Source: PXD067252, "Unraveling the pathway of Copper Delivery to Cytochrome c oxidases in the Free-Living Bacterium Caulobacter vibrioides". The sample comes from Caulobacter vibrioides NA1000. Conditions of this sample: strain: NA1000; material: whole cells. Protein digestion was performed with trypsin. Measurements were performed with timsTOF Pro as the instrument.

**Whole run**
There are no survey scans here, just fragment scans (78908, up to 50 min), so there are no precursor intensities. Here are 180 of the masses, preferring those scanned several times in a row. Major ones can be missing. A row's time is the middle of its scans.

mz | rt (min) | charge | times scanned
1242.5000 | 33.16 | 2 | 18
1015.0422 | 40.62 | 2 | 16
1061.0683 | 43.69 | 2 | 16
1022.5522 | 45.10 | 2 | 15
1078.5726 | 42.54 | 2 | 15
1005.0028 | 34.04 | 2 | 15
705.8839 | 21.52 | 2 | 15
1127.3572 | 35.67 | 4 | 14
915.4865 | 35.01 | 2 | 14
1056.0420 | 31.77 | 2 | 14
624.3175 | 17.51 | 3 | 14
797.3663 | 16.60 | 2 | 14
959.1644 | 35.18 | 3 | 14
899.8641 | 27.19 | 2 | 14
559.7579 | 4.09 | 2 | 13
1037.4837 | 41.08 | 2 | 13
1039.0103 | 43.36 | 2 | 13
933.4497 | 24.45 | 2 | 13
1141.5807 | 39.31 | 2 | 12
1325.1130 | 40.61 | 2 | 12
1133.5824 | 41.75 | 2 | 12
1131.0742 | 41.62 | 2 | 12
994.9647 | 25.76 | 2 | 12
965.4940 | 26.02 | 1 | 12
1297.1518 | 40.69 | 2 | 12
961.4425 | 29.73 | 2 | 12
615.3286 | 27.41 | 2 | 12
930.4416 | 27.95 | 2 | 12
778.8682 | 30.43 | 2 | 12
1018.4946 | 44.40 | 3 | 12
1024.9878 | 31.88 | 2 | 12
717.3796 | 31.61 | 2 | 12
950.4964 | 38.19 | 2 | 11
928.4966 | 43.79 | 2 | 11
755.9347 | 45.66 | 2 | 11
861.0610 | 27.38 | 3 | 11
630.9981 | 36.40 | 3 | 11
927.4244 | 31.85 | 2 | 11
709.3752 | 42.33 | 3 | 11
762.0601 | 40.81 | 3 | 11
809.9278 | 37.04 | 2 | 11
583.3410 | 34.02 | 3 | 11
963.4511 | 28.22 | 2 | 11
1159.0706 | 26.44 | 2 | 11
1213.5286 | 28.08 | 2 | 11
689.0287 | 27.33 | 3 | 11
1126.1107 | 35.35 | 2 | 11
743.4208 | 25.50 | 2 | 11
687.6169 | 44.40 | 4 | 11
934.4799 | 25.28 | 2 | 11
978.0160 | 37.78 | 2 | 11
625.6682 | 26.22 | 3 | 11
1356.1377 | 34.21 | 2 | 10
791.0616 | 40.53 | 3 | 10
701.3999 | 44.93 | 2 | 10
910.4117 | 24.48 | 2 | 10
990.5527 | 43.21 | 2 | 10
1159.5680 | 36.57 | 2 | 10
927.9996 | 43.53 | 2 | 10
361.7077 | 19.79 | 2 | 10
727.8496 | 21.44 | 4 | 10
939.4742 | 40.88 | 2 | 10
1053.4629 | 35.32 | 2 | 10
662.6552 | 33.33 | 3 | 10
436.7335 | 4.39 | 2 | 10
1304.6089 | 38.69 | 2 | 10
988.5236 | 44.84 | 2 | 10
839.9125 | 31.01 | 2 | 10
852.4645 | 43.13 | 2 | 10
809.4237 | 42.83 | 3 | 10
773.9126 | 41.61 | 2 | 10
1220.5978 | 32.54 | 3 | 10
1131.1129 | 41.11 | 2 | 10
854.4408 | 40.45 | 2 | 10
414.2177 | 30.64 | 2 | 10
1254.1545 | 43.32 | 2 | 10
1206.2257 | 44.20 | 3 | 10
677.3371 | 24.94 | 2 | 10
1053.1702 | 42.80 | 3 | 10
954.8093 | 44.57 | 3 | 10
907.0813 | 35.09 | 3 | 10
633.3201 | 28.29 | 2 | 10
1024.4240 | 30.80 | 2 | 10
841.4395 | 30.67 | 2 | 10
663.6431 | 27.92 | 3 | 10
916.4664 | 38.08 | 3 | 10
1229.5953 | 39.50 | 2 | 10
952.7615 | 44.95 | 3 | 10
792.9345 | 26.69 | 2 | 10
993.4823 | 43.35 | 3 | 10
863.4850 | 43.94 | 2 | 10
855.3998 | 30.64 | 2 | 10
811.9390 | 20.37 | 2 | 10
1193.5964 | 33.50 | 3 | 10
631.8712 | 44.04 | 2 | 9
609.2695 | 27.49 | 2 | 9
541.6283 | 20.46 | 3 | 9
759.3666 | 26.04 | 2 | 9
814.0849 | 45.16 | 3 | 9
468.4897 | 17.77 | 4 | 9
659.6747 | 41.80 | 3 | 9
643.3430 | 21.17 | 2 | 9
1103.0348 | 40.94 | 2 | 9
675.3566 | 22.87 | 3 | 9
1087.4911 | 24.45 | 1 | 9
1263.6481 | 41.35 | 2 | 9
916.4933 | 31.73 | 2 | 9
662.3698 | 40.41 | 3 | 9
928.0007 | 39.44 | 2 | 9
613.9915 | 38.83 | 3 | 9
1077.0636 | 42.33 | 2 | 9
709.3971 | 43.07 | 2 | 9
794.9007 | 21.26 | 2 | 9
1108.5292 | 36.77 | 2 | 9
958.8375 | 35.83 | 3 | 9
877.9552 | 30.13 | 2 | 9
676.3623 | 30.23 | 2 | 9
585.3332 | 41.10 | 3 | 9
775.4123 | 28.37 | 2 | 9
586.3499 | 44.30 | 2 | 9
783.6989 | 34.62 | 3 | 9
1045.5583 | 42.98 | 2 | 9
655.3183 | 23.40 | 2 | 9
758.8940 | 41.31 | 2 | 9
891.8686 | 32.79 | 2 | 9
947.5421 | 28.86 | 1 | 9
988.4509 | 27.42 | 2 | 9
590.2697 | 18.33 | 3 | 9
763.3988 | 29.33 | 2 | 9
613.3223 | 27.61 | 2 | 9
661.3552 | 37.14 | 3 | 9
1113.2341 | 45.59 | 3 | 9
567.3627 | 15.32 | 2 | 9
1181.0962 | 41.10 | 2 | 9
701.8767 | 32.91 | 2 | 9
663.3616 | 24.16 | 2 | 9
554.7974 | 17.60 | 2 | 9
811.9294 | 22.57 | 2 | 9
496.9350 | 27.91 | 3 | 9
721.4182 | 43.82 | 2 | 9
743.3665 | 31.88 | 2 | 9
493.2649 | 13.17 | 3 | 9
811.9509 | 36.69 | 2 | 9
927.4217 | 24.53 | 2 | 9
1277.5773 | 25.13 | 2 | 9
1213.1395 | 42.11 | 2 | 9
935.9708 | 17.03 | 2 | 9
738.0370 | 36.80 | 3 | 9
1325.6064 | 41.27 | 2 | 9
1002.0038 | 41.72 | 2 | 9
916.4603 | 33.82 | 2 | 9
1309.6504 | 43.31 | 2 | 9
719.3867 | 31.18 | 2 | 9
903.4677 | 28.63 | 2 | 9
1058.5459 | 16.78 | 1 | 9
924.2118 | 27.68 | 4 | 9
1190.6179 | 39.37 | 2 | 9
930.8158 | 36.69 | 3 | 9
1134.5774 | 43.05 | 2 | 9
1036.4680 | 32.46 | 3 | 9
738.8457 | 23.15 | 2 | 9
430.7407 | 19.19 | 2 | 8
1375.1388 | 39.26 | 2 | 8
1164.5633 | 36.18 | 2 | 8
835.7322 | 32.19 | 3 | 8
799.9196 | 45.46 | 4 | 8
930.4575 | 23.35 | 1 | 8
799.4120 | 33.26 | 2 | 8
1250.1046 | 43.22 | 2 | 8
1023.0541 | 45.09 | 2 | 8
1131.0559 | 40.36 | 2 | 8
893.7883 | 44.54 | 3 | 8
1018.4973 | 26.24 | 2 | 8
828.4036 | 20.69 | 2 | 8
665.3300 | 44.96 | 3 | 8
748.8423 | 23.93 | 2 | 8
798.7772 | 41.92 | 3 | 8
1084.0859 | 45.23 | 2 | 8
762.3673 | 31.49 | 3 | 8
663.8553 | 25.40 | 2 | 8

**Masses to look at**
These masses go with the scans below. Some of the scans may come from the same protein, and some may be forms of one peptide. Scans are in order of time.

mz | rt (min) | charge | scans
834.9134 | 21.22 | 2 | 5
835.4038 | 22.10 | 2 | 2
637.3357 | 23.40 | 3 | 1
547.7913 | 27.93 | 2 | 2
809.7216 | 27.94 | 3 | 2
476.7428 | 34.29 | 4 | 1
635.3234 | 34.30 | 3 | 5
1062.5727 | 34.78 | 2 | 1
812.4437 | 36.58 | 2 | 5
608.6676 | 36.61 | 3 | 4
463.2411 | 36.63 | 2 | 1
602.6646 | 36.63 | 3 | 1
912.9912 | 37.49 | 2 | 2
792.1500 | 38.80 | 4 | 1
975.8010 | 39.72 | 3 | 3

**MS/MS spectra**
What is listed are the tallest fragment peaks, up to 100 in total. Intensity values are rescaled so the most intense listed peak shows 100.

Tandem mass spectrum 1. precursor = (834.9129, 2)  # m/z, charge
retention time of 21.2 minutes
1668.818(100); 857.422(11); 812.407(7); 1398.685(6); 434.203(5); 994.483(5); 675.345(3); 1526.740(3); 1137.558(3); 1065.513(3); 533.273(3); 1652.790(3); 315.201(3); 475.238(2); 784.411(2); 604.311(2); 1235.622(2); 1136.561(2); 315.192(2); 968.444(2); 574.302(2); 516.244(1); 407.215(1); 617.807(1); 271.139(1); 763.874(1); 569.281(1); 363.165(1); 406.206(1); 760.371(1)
Identified fragments: {"271.139": "b_3", "315.201": "y_3", "363.165": "int(AQY)", "406.206": "a_4", "434.203": "b_4", "475.238": "y_4", "516.244": "b_5-NH3", "533.273": "b_5", "574.302": "y_5", "604.311": "b_6", "675.345": "b_7", "760.371": "y_7", "763.874": "y_14++", "784.411": "a_8", "812.407": "b_8", "857.422": "y_8", "994.483": "y_9", "1065.513": "y_10", "1136.561": "y_11", "1235.622": "y_12", "1398.685": "y_13", "1526.740": "y_14", "1668.818": "p"}
Candidate: AAQYVAAHPGEVC(cam)PAK [0.99]
Protein: Alkyl hydroperoxide reductase C (CCNA_03012, A0A0H3CDP2)

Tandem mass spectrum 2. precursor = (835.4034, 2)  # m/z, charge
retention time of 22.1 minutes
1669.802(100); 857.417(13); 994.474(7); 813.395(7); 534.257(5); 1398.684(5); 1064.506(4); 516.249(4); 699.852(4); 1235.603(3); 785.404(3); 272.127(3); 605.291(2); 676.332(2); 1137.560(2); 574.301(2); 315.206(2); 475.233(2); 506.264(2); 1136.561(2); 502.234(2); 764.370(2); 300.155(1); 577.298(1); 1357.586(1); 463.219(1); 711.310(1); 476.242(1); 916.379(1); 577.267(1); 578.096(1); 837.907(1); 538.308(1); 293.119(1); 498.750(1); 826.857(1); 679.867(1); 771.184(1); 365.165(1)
Compared with scan 1, the neutral mass is about 0.98 Da heavier. Shared peaks include scan 1's y_3, y_4, y_5, y_8, y_9, y_11, y_12 and y_13. Moved by the same mass: that scan's b_3 to 272.127, b_5 to 534.257, b_6 to 605.291, b_7 to 676.332, b_8 to 813.395.
Identified fragments: {"272.127": "b_3", "315.206": "y_3", "463.219": "int(AQ(deam)YV)", "475.233": "y_4", "506.264": "a_5", "516.249": "b_5-H2O", "534.257": "b_5", "574.301": "y_5", "577.298": "a_6", "605.291": "b_6", "676.332": "b_7", "699.852": "y_13++", "764.370": "y_14++", "813.395": "b_8", "857.417": "y_8", "994.474": "y_9", "1136.561": "y_11", "1137.560": "y_11 iso1", "1235.603": "y_12", "1398.684": "y_13", "1669.802": "p"}
Candidate: AAQ(deam)YVAAHPGEVC(cam)PAK [0.99]
Protein: Alkyl hydroperoxide reductase C (CCNA_03012, A0A0H3CDP2)

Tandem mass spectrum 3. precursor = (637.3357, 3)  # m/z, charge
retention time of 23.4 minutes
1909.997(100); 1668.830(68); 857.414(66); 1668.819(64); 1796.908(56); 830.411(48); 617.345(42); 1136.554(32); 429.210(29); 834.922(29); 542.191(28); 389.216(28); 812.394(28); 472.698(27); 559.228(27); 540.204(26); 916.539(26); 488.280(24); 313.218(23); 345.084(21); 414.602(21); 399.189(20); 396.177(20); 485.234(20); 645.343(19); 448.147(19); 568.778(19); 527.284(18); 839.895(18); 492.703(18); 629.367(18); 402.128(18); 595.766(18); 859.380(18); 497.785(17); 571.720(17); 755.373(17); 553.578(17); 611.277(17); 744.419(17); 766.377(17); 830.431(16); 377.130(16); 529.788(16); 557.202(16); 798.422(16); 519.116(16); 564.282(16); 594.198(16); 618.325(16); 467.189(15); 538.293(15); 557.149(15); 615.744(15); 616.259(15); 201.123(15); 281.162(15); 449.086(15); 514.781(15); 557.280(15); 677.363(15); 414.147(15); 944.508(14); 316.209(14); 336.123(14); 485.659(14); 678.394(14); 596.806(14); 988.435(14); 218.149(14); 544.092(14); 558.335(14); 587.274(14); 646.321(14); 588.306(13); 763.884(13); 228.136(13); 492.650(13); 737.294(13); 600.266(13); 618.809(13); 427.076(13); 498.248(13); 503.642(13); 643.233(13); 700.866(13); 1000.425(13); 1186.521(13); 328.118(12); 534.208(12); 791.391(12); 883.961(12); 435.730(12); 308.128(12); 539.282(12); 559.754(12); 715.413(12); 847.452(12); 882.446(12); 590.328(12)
Against scan 1, this peptide measures about 241.17 Da heavier. The peaks in common include scan 1's y_8, y_11 and y_14++. Shifted by that mass: that scan's b_7 to 916.539 (b_9 here).
Identified fragments: {"201.123": "y_2-NH3", "218.149": "y_2", "313.218": "b_3", "429.210": "y_8++", "557.280": "y_5-NH3", "568.778": "y_11++", "618.325": "y_12++", "755.373": "y_14-NH3++", "763.884": "y_14++", "834.922": "y_16++", "857.414": "y_8", "882.446": "b_17++", "916.539": "b_9", "1136.554": "y_11", "1668.819": "y_16", "1796.908": "y_17", "1909.997": "p"}
Candidate: IKAAQYVAAHPGEVC(cam)PAK [0.99]
Protein: Alkyl hydroperoxide reductase C (CCNA_03012, A0A0H3CDP2)
Likely co-fragmented peptide: VGGDNDVQVDVR, charge 2, m/z 636.81; its peaks: y_3 389.216, y_4 488.280, y_6 715.413, y_7 830.431

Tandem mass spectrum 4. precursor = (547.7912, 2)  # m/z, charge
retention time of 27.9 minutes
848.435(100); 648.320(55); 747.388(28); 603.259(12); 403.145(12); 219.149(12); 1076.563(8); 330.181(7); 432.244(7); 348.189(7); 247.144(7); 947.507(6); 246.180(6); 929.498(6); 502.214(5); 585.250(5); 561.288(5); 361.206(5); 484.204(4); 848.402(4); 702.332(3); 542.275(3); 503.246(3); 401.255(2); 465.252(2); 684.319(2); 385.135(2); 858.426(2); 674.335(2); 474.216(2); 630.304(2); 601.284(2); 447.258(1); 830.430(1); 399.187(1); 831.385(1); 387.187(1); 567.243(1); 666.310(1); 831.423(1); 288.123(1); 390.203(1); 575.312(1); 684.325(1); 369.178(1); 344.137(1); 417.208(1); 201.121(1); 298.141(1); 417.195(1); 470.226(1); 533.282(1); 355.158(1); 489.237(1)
Identified fragments: {"201.121": "int(VT)", "219.149": "a_2", "246.180": "y_2", "247.144": "b_2", "330.181": "b_3-H2O", "348.189": "b_3", "361.206": "y_3", "387.187": "int(VSEA)", "403.145": "int(SEAD)", "417.195": "int(TVSE)", "432.244": "y_4", "447.258": "b_4", "465.252": "y_9-H2O++", "561.288": "y_5", "630.304": "y_6-H2O", "648.320": "y_6", "747.388": "y_7", "830.430": "y_8-H2O", "831.385": "b_8-H2O", "848.435": "y_8", "929.498": "y_9-H2O", "947.507": "y_9"}
Candidate: FVTVSEADVK [0.99]
Protein: Alkyl hydroperoxide reductase C (CCNA_03012, A0A0H3CDP2)

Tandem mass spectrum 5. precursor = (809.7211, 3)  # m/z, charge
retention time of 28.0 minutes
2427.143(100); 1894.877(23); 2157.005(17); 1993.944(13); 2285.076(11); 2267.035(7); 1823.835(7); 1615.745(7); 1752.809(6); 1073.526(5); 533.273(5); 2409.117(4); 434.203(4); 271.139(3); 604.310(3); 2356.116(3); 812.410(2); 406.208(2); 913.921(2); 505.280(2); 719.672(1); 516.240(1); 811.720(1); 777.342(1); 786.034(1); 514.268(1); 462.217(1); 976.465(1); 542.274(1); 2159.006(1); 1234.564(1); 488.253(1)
Compared with scan 1, the neutral mass is about 758.33 Da heavier. The peaks in common include that scan's b_3, b_4, b_5, b_6 and b_8. Shifted by that mass: scan 1's y_3 to 1073.526 (y_9 here), y_8 to 1615.745 (y_14 here), y_9 to 1752.809 (y_15 here), y_10 to 1823.835 (y_16 here), y_11 to 1894.877 (y_17 here).
Identified fragments: {"271.139": "b_3", "406.208": "a_4", "434.203": "b_4", "462.217": "y_4", "505.280": "a_5", "516.240": "b_5-NH3", "533.273": "b_5", "604.310": "b_6", "719.672": "y_19+++", "777.342": "y_6", "812.410": "b_8", "976.465": "y_8", "1073.526": "y_9", "1615.745": "y_14", "1752.809": "y_15", "1823.835": "y_16", "1894.877": "y_17", "1993.944": "y_18", "2157.005": "y_19", "2267.035": "y_20-H2O", "2285.076": "y_20", "2356.116": "y_21", "2427.143": "p"}
Candidate: AAQYVAAHPGEVC(cam)PAKWEEGEK [0.99]
Protein: Alkyl hydroperoxide reductase C (CCNA_03012, A0A0H3CDP2)

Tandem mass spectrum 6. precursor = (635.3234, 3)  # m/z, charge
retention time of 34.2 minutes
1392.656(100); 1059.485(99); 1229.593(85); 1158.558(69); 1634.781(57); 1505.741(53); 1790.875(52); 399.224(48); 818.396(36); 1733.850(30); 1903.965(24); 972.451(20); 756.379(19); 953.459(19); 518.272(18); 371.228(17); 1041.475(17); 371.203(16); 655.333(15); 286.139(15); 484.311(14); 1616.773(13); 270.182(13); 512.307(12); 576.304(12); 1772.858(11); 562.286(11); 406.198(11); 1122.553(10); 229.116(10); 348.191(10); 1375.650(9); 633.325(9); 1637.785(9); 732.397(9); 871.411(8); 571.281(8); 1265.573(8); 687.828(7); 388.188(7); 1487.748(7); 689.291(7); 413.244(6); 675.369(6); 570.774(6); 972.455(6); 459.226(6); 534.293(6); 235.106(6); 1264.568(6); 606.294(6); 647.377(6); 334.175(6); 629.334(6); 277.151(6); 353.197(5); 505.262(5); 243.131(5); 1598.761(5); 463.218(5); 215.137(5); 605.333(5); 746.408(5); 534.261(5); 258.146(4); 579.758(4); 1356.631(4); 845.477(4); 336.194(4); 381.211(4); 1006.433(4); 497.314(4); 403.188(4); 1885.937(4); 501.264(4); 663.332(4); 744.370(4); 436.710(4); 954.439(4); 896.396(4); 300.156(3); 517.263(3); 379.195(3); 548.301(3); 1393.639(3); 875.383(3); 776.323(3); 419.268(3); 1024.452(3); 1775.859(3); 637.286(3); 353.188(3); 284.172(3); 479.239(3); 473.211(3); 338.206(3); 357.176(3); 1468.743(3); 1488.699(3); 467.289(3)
Identified fragments: {"235.106": "int(YA)", "258.146": "int(AVS)", "270.182": "b_3", "284.172": "y_2", "286.139": "int(GVE)", "334.175": "int(YAV)", "348.191": "int(IYA)", "353.197": "y_3-H2O", "371.203": "y_3", "371.228": "a_4", "381.211": "b_4-H2O", "388.188": "int(EIY-H2O)", "399.224": "b_4", "406.198": "int(EIY)", "473.211": "int(THFS)", "484.311": "a_5", "505.262": "int(VEIY)", "512.307": "b_5", "518.272": "y_4", "570.774": "y_10-H2O++", "571.281": "y_10-H2O++ iso1", "606.294": "y_11-H2O++", "647.377": "a_6", "655.333": "y_5", "675.369": "b_6", "687.828": "y_12-H2O++", "744.370": "y_13-H2O++", "746.408": "b_7", "756.379": "y_6", "845.477": "b_8", "871.411": "y_7", "954.439": "y_8-H2O", "972.455": "y_8", "1041.475": "y_9-H2O", "1059.485": "y_9", "1158.558": "y_10", "1229.593": "y_11", "1392.656": "y_12", "1488.699": "y_13-NH3", "1505.741": "y_13", "1616.773": "y_14-H2O", "1634.781": "y_14", "1733.850": "y_15", "1772.858": "y_16-H2O", "1790.875": "y_16", "1903.965": "p"}
Candidate: LGVEIYAVSTDTHFSHK [0.99]
Protein: Alkyl hydroperoxide reductase C (CCNA_03012, A0A0H3CDP2)

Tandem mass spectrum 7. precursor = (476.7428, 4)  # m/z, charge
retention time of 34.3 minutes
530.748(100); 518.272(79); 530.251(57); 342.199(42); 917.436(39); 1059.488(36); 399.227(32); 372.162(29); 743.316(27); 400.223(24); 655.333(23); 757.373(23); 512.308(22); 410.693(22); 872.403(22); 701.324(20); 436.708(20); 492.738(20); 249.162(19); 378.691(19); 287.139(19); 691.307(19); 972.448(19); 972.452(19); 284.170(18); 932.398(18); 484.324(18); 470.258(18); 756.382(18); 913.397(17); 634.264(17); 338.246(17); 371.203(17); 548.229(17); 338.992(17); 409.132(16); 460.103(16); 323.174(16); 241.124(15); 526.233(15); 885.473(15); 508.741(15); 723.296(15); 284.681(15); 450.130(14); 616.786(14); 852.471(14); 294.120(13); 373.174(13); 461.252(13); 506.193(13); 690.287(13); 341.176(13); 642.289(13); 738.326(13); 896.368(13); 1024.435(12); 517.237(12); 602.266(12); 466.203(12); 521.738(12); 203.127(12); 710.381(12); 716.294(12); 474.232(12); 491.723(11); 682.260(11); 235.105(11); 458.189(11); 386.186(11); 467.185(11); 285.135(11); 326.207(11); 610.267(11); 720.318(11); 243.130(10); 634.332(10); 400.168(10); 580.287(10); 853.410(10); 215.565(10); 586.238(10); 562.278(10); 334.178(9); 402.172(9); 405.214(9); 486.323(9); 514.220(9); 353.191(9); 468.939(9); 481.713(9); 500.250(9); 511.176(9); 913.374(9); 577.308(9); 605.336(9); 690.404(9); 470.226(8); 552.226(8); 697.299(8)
Same neutral mass as scan 6, at another charge and at about the same time. Recurring here: scan 6's b_5, y_2, y_3, y_4, y_5, y_6, y_8 and y_9.
Identified fragments: {"284.170": "y_2", "334.178": "int(YAV)", "353.191": "y_3-H2O", "371.203": "y_3", "378.691": "y_6++", "386.186": "int(THF)", "399.227": "b_4", "512.308": "b_5", "518.272": "y_4", "521.738": "y_9-NH3++", "530.251": "y_9++", "655.333": "y_5", "756.382": "y_6", "853.410": "y_7-H2O", "972.452": "y_8", "1059.488": "y_9"}
Candidate: LGVEIYAVSTDTHFSHK [0.99]
Protein: Alkyl hydroperoxide reductase C (CCNA_03012, A0A0H3CDP2)

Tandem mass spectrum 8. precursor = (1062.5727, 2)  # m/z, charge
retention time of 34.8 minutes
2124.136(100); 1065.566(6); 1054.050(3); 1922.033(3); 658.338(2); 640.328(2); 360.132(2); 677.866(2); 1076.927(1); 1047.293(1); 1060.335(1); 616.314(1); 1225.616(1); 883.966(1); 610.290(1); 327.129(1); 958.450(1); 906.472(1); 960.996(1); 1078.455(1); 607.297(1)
Identified fragments: {"640.328": "b_6-H2O", "658.338": "b_6", "960.996": "b_17++", "1054.050": "p-NH3++", "1225.616": "y_11", "2124.136": "p"}
Candidate: SLINTEIKPFTAQAYKDGK [0.60]; or none of these [0.40]
Protein: Alkyl hydroperoxide reductase C (CCNA_03012, A0A0H3CDP2), if the peptide is right

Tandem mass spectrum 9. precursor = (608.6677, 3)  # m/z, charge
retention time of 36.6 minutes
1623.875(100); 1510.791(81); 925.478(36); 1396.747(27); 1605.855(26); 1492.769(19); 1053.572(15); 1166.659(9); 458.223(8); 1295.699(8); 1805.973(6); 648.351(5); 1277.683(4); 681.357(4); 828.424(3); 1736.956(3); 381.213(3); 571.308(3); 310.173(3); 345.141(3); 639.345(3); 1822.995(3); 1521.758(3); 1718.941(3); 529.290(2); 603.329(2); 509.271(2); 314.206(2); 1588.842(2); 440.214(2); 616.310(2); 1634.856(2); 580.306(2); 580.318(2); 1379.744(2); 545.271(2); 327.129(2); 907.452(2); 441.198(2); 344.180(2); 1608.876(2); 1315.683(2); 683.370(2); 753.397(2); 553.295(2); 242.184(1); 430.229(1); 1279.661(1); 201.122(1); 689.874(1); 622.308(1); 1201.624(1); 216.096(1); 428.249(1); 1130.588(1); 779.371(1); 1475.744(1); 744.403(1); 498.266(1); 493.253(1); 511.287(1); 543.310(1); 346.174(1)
Identified fragments: {"201.122": "b_2", "216.096": "int(NT)", "242.184": "int(IK)", "310.173": "y_2", "314.206": "b_3", "327.129": "int(NTE-H2O)", "344.180": "int(TEI)", "345.141": "int(NTE)", "346.174": "int(PFT)", "381.213": "y_3", "428.249": "b_4", "458.223": "int(INTE)", "509.271": "y_4", "511.287": "b_5-H2O", "545.271": "int(PFTAQ)", "580.306": "y_5", "616.310": "int(PFTAQA)", "639.345": "y_11-H2O++", "648.351": "y_11++", "681.357": "y_6", "689.874": "y_12-H2O++", "828.424": "y_7", "925.478": "y_8", "1053.572": "y_9", "1166.659": "y_10", "1277.683": "y_11-H2O", "1295.699": "y_11", "1396.747": "y_12", "1492.769": "y_13-H2O", "1510.791": "y_13", "1605.855": "y_14-H2O", "1623.875": "y_14", "1718.941": "y_15-H2O", "1736.956": "y_15"}
Candidate: SLINTEIKPFTAQAYK [0.99]
Protein: Alkyl hydroperoxide reductase C (CCNA_03012, A0A0H3CDP2)

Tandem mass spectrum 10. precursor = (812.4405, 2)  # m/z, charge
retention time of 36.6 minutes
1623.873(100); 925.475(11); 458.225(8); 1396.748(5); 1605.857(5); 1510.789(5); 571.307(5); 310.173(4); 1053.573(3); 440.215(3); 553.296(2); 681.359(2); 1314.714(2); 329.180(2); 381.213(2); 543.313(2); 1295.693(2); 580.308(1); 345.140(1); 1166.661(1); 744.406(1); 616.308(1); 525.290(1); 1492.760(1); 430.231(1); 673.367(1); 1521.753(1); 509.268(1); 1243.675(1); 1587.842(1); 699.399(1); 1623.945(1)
Compared with scan 9, the neutral mass is about 200.11 Da lighter. Shared peaks include that scan's y_5, y_6, y_8, y_9, y_10, y_11, y_12 and y_13.
Identified fragments: {"310.173": "y_2", "329.180": "b_3", "345.140": "int(NTE)", "381.213": "y_3", "430.231": "a_4", "440.215": "b_4-H2O", "458.225": "b_4", "509.268": "y_4", "543.313": "a_5", "553.296": "b_5-H2O", "571.307": "b_5", "580.308": "y_5", "616.308": "int(PFTAQA)", "681.359": "y_6", "699.399": "b_6", "925.475": "y_8", "1053.573": "y_9", "1166.661": "y_10", "1243.675": "b_11", "1295.693": "y_11", "1314.714": "b_12", "1396.748": "y_12", "1492.760": "y_13-H2O", "1510.789": "y_13", "1623.873": "p"}
Candidate: INTEIKPFTAQAYK [0.99]
Protein: Alkyl hydroperoxide reductase C (CCNA_03012, A0A0H3CDP2)

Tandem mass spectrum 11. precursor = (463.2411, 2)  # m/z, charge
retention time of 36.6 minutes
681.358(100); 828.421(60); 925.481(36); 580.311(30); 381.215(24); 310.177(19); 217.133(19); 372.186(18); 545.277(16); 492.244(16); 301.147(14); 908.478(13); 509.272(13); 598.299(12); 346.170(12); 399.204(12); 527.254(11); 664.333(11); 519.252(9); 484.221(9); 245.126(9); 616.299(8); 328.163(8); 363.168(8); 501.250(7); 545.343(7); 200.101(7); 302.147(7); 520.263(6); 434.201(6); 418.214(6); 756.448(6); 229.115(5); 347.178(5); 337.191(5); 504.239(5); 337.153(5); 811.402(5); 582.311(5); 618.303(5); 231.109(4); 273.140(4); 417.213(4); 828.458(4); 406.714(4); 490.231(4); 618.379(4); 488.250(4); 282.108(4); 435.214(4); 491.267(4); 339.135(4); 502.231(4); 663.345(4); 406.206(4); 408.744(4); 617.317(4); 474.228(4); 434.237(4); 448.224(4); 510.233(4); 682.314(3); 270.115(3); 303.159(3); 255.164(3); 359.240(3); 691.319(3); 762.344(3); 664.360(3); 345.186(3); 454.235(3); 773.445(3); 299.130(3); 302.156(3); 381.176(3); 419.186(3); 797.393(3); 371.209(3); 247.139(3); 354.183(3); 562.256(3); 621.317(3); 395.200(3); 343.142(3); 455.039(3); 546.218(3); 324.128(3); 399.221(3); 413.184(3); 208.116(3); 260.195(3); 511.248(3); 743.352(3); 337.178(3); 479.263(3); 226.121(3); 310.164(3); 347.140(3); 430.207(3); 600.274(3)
Compared with scan 10, this peptide measures about 698.40 Da lighter. The peaks in common include scan 10's y_2, y_3, y_4, y_5 and y_6. Shifted by that mass: scan 10's b_11 to 545.277 (b_5 here).
Identified fragments: {"217.133": "a_2", "245.126": "b_2", "310.177": "y_2", "328.163": "b_3-H2O", "346.170": "b_3", "363.168": "int(QAY)", "372.186": "int(TAQA)", "381.215": "y_3", "399.204": "b_4-H2O", "406.206": "y_7-NH3++", "417.213": "b_4", "434.201": "int(AQAY)", "454.235": "p-H2O++", "492.244": "y_4-NH3", "509.272": "y_4", "527.254": "b_5-H2O", "545.277": "b_5", "580.311": "y_5", "598.299": "b_6-H2O", "616.299": "b_6", "663.345": "y_6-H2O", "664.333": "y_6-NH3", "681.358": "y_6", "762.344": "b_7-NH3", "811.402": "y_7-NH3", "828.421": "y_7", "925.481": "p"}
Candidate: PFTAQAYK [0.99]
Protein: Alkyl hydroperoxide reductase C (CCNA_03012, A0A0H3CDP2)

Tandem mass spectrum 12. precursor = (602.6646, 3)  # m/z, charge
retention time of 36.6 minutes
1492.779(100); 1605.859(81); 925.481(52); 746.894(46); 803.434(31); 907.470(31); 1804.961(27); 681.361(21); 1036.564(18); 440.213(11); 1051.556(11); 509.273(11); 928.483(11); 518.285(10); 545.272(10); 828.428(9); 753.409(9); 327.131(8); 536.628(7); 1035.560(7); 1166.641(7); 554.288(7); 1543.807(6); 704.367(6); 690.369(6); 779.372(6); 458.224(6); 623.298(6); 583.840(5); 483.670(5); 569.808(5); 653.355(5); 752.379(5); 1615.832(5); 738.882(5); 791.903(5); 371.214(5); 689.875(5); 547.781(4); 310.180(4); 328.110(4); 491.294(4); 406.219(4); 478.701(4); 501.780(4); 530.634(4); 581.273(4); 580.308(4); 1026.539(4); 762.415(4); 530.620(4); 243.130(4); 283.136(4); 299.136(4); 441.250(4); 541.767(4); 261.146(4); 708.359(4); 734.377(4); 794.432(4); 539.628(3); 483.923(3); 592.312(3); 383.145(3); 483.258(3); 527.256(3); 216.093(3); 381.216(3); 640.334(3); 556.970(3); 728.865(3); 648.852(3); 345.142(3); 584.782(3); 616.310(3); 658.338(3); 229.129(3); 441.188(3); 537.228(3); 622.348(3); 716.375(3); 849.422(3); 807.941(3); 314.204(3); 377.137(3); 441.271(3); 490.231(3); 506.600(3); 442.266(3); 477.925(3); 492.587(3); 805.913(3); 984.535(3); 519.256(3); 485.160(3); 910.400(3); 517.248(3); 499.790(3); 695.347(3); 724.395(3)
Compared with scan 9, this peptide measures about 18.01 Da lighter. The peaks in common include that scan's y_2, y_3, y_4, y_5, y_6, y_7, y_8 and y_10. Moved by the same mass: that scan's y_13 to 1492.779, y_14 to 1605.859.
Identified fragments: {"310.180": "y_2", "314.204": "b_3", "327.131": "int(NT(-h2o)E)", "381.216": "y_3", "440.213": "int(INT(-h2o)E)", "441.250": "b_8++", "509.273": "y_4", "518.285": "y_9-H2O++", "545.272": "int(PFTAQ)", "580.308": "y_5", "583.840": "y_10++", "616.310": "int(PFTAQA)", "623.298": "b_6-NH3", "640.334": "b_6", "681.361": "y_6", "689.875": "y_12++", "746.894": "y_13++", "753.409": "b_7", "794.432": "y_14-H2O++", "803.434": "y_14++", "828.428": "y_7", "907.470": "y_8-H2O", "925.481": "y_8", "1035.560": "y_9-H2O", "1036.564": "y_9-NH3", "1166.641": "y_10", "1492.779": "y_13", "1605.859": "y_14"}
Candidate: SLINT(-h2o)EIKPFTAQAYK [0.60]; or SLINTE(-h2o)IKPFTAQAYK [0.25]
The site of the modification is ambiguous.
Protein: Alkyl hydroperoxide reductase C (CCNA_03012, A0A0H3CDP2)

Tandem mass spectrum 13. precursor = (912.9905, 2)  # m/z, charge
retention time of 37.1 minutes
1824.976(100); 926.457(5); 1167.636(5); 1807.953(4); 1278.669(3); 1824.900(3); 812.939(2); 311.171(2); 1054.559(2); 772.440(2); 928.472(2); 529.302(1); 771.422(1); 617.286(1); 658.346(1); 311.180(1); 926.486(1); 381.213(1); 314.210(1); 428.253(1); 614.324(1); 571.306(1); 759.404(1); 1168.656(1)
Against scan 9, this peptide measures about 0.99 Da heavier. Recurring here: scan 9's b_3, b_4 and y_3. Shifted by that mass: scan 9's y_8 to 926.457, y_9 to 1054.559, y_10 to 1167.636.
Identified fragments: {"314.210": "b_3", "381.213": "y_3", "428.253": "b_4", "529.302": "b_5", "614.324": "b_11-NH3++", "658.346": "b_6", "771.422": "b_7", "812.939": "y_14++", "926.457": "y_8", "1054.559": "y_9", "1167.636": "y_10", "1278.669": "y_11-H2O", "1824.976": "p"}
Candidate: SLINTEIKPFTAQ(deam)AYK [0.90]
Protein: Alkyl hydroperoxide reductase C (CCNA_03012, A0A0H3CDP2)

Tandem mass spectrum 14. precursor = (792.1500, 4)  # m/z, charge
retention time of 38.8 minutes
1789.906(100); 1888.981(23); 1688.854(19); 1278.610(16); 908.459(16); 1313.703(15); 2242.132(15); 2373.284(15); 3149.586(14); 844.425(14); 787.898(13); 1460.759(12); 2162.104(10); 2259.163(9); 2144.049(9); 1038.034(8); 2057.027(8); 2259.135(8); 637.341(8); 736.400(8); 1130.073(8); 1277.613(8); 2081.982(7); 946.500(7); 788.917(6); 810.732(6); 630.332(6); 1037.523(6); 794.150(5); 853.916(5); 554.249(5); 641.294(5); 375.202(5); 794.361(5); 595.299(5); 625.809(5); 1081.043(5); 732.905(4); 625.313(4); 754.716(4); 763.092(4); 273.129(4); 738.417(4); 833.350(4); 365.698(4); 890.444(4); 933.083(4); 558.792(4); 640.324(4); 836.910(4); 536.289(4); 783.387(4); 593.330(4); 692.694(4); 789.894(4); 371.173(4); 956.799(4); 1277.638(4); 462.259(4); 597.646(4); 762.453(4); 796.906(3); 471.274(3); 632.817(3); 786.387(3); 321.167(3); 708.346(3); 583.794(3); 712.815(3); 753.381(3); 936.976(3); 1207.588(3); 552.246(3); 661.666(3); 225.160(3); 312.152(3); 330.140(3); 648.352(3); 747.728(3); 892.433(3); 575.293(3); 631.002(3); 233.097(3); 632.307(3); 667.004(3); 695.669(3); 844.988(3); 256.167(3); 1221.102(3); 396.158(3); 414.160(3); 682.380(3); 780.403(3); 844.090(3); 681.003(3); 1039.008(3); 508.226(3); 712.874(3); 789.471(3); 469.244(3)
Identified fragments: {"225.160": "b_2-NH3", "233.097": "int(TM)", "330.140": "int(TNN)", "396.158": "int(YTM)", "462.259": "y_9-NH3++", "469.244": "int(PSGQV)", "536.289": "y_10++", "575.293": "b_11++", "630.332": "y_17+++", "637.341": "b_5", "648.352": "y_12-H2O++", "736.400": "b_6", "753.381": "y_21+++", "787.898": "y_14++", "810.732": "y_23+++", "844.425": "b_16-H2O++", "890.444": "b_8-H2O", "908.459": "b_8", "1037.523": "y_19++", "1039.008": "b_19-H2O++", "1081.043": "y_20++", "1277.613": "b_12", "1313.703": "y_12", "1460.759": "y_13", "1688.854": "y_15", "1789.906": "y_16", "1888.981": "y_17", "2057.027": "y_19-NH3", "2144.049": "y_20-NH3"}
Candidate: IKYTMVGDPSGQVTNNFEIMRPGVGLADR [0.90]
Protein: Alkyl hydroperoxide reductase C (CCNA_03012, A0A0H3CDP2)

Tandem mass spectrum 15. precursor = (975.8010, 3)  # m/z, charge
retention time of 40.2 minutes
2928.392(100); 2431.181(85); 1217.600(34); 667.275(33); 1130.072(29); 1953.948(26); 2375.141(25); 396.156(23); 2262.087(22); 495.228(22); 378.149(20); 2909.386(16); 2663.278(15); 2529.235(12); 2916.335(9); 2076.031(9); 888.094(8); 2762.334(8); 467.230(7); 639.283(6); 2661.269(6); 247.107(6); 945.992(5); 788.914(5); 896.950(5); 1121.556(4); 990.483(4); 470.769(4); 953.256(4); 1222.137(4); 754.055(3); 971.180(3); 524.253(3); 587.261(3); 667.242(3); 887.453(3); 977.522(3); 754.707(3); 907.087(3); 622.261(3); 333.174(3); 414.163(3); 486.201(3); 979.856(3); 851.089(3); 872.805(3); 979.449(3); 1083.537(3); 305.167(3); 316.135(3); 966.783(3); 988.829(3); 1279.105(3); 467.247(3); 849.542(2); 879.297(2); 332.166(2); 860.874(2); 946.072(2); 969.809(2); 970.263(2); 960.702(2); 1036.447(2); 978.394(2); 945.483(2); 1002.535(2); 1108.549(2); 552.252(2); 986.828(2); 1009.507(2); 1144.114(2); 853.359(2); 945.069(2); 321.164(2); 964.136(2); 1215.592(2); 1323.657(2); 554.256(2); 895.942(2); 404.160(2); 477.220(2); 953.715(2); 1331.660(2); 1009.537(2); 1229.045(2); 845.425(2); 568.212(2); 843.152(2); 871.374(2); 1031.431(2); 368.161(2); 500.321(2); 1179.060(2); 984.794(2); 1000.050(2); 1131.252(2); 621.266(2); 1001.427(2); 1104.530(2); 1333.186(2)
Identified fragments: {"247.107": "b_2-H2O", "332.166": "int(TMV)", "368.161": "a_3", "378.149": "b_3-H2O", "396.156": "b_3", "467.230": "a_4", "470.769": "y_9++", "477.220": "b_4-H2O", "495.228": "b_4", "524.253": "a_5", "552.252": "b_5", "639.283": "a_6", "667.275": "b_6", "845.425": "y_15++", "895.942": "y_16++", "945.483": "y_17++", "969.809": "p-H2O+++", "1009.507": "y_18++", "1036.447": "b_10", "1121.556": "y_21-NH3++", "1130.072": "y_21++", "1179.060": "y_22-NH3++", "2431.181": "y_23", "2661.269": "y_25", "2762.334": "y_26"}
Candidate: YTMVGDPSGQVTN(deam)NFEIMRPGVGLADR [0.45]; or YTMVGDPSGQVTNN(deam)FEIMRPGVGLADR [0.40]; or none of these [0.15]
The site of the modification is ambiguous.
Protein: Alkyl hydroperoxide reductase C (CCNA_03012, A0A0H3CDP2)

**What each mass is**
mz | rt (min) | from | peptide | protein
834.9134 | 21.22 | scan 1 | AAQYVAAHPGEVC(cam)PAK | Alkyl hydroperoxide reductase C (A0A0H3CDP2)
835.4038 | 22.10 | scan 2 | AAQ(deam)YVAAHPGEVC(cam)PAK | Alkyl hydroperoxide reductase C (A0A0H3CDP2)
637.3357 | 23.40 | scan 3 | IKAAQYVAAHPGEVC(cam)PAK | Alkyl hydroperoxide reductase C (A0A0H3CDP2)
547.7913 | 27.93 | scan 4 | FVTVSEADVK | Alkyl hydroperoxide reductase C (A0A0H3CDP2)
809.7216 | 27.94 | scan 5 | AAQYVAAHPGEVC(cam)PAKWEEGEK | Alkyl hydroperoxide reductase C (A0A0H3CDP2)
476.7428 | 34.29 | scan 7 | LGVEIYAVSTDTHFSHK | Alkyl hydroperoxide reductase C (A0A0H3CDP2)
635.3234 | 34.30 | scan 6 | LGVEIYAVSTDTHFSHK | Alkyl hydroperoxide reductase C (A0A0H3CDP2)
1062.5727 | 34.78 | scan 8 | SLINTEIKPFTAQAYKDGK (uncertain) | Alkyl hydroperoxide reductase C (A0A0H3CDP2), if the peptide is right
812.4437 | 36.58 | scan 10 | INTEIKPFTAQAYK | Alkyl hydroperoxide reductase C (A0A0H3CDP2)
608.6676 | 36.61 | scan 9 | SLINTEIKPFTAQAYK | Alkyl hydroperoxide reductase C (A0A0H3CDP2)
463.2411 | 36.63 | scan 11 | PFTAQAYK | Alkyl hydroperoxide reductase C (A0A0H3CDP2)
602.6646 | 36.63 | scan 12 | SLINT(-h2o)EIKPFTAQAYK (site uncertain) | Alkyl hydroperoxide reductase C (A0A0H3CDP2)
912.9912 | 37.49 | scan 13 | SLINTEIKPFTAQ(deam)AYK | Alkyl hydroperoxide reductase C (A0A0H3CDP2)
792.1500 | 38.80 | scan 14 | IKYTMVGDPSGQVTNNFEIMRPGVGLADR | Alkyl hydroperoxide reductase C (A0A0H3CDP2)
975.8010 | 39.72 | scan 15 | YTMVGDPSGQVTN(deam)NFEIMRPGVGLADR (site uncertain) | Alkyl hydroperoxide reductase C (A0A0H3CDP2)

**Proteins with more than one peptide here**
- Scans 1, 2, 3, 4, 5, 6, 7, 9, 10, 11, 12, 13, 14 and 15: 10 peptides of Alkyl hydroperoxide reductase C (CCNA_03012, A0A0H3CDP2). These scans cover residues 2-17, 21-30, 64-80, 92-120 and 152-175 of its 187 residues. Scan 8 may belong here too.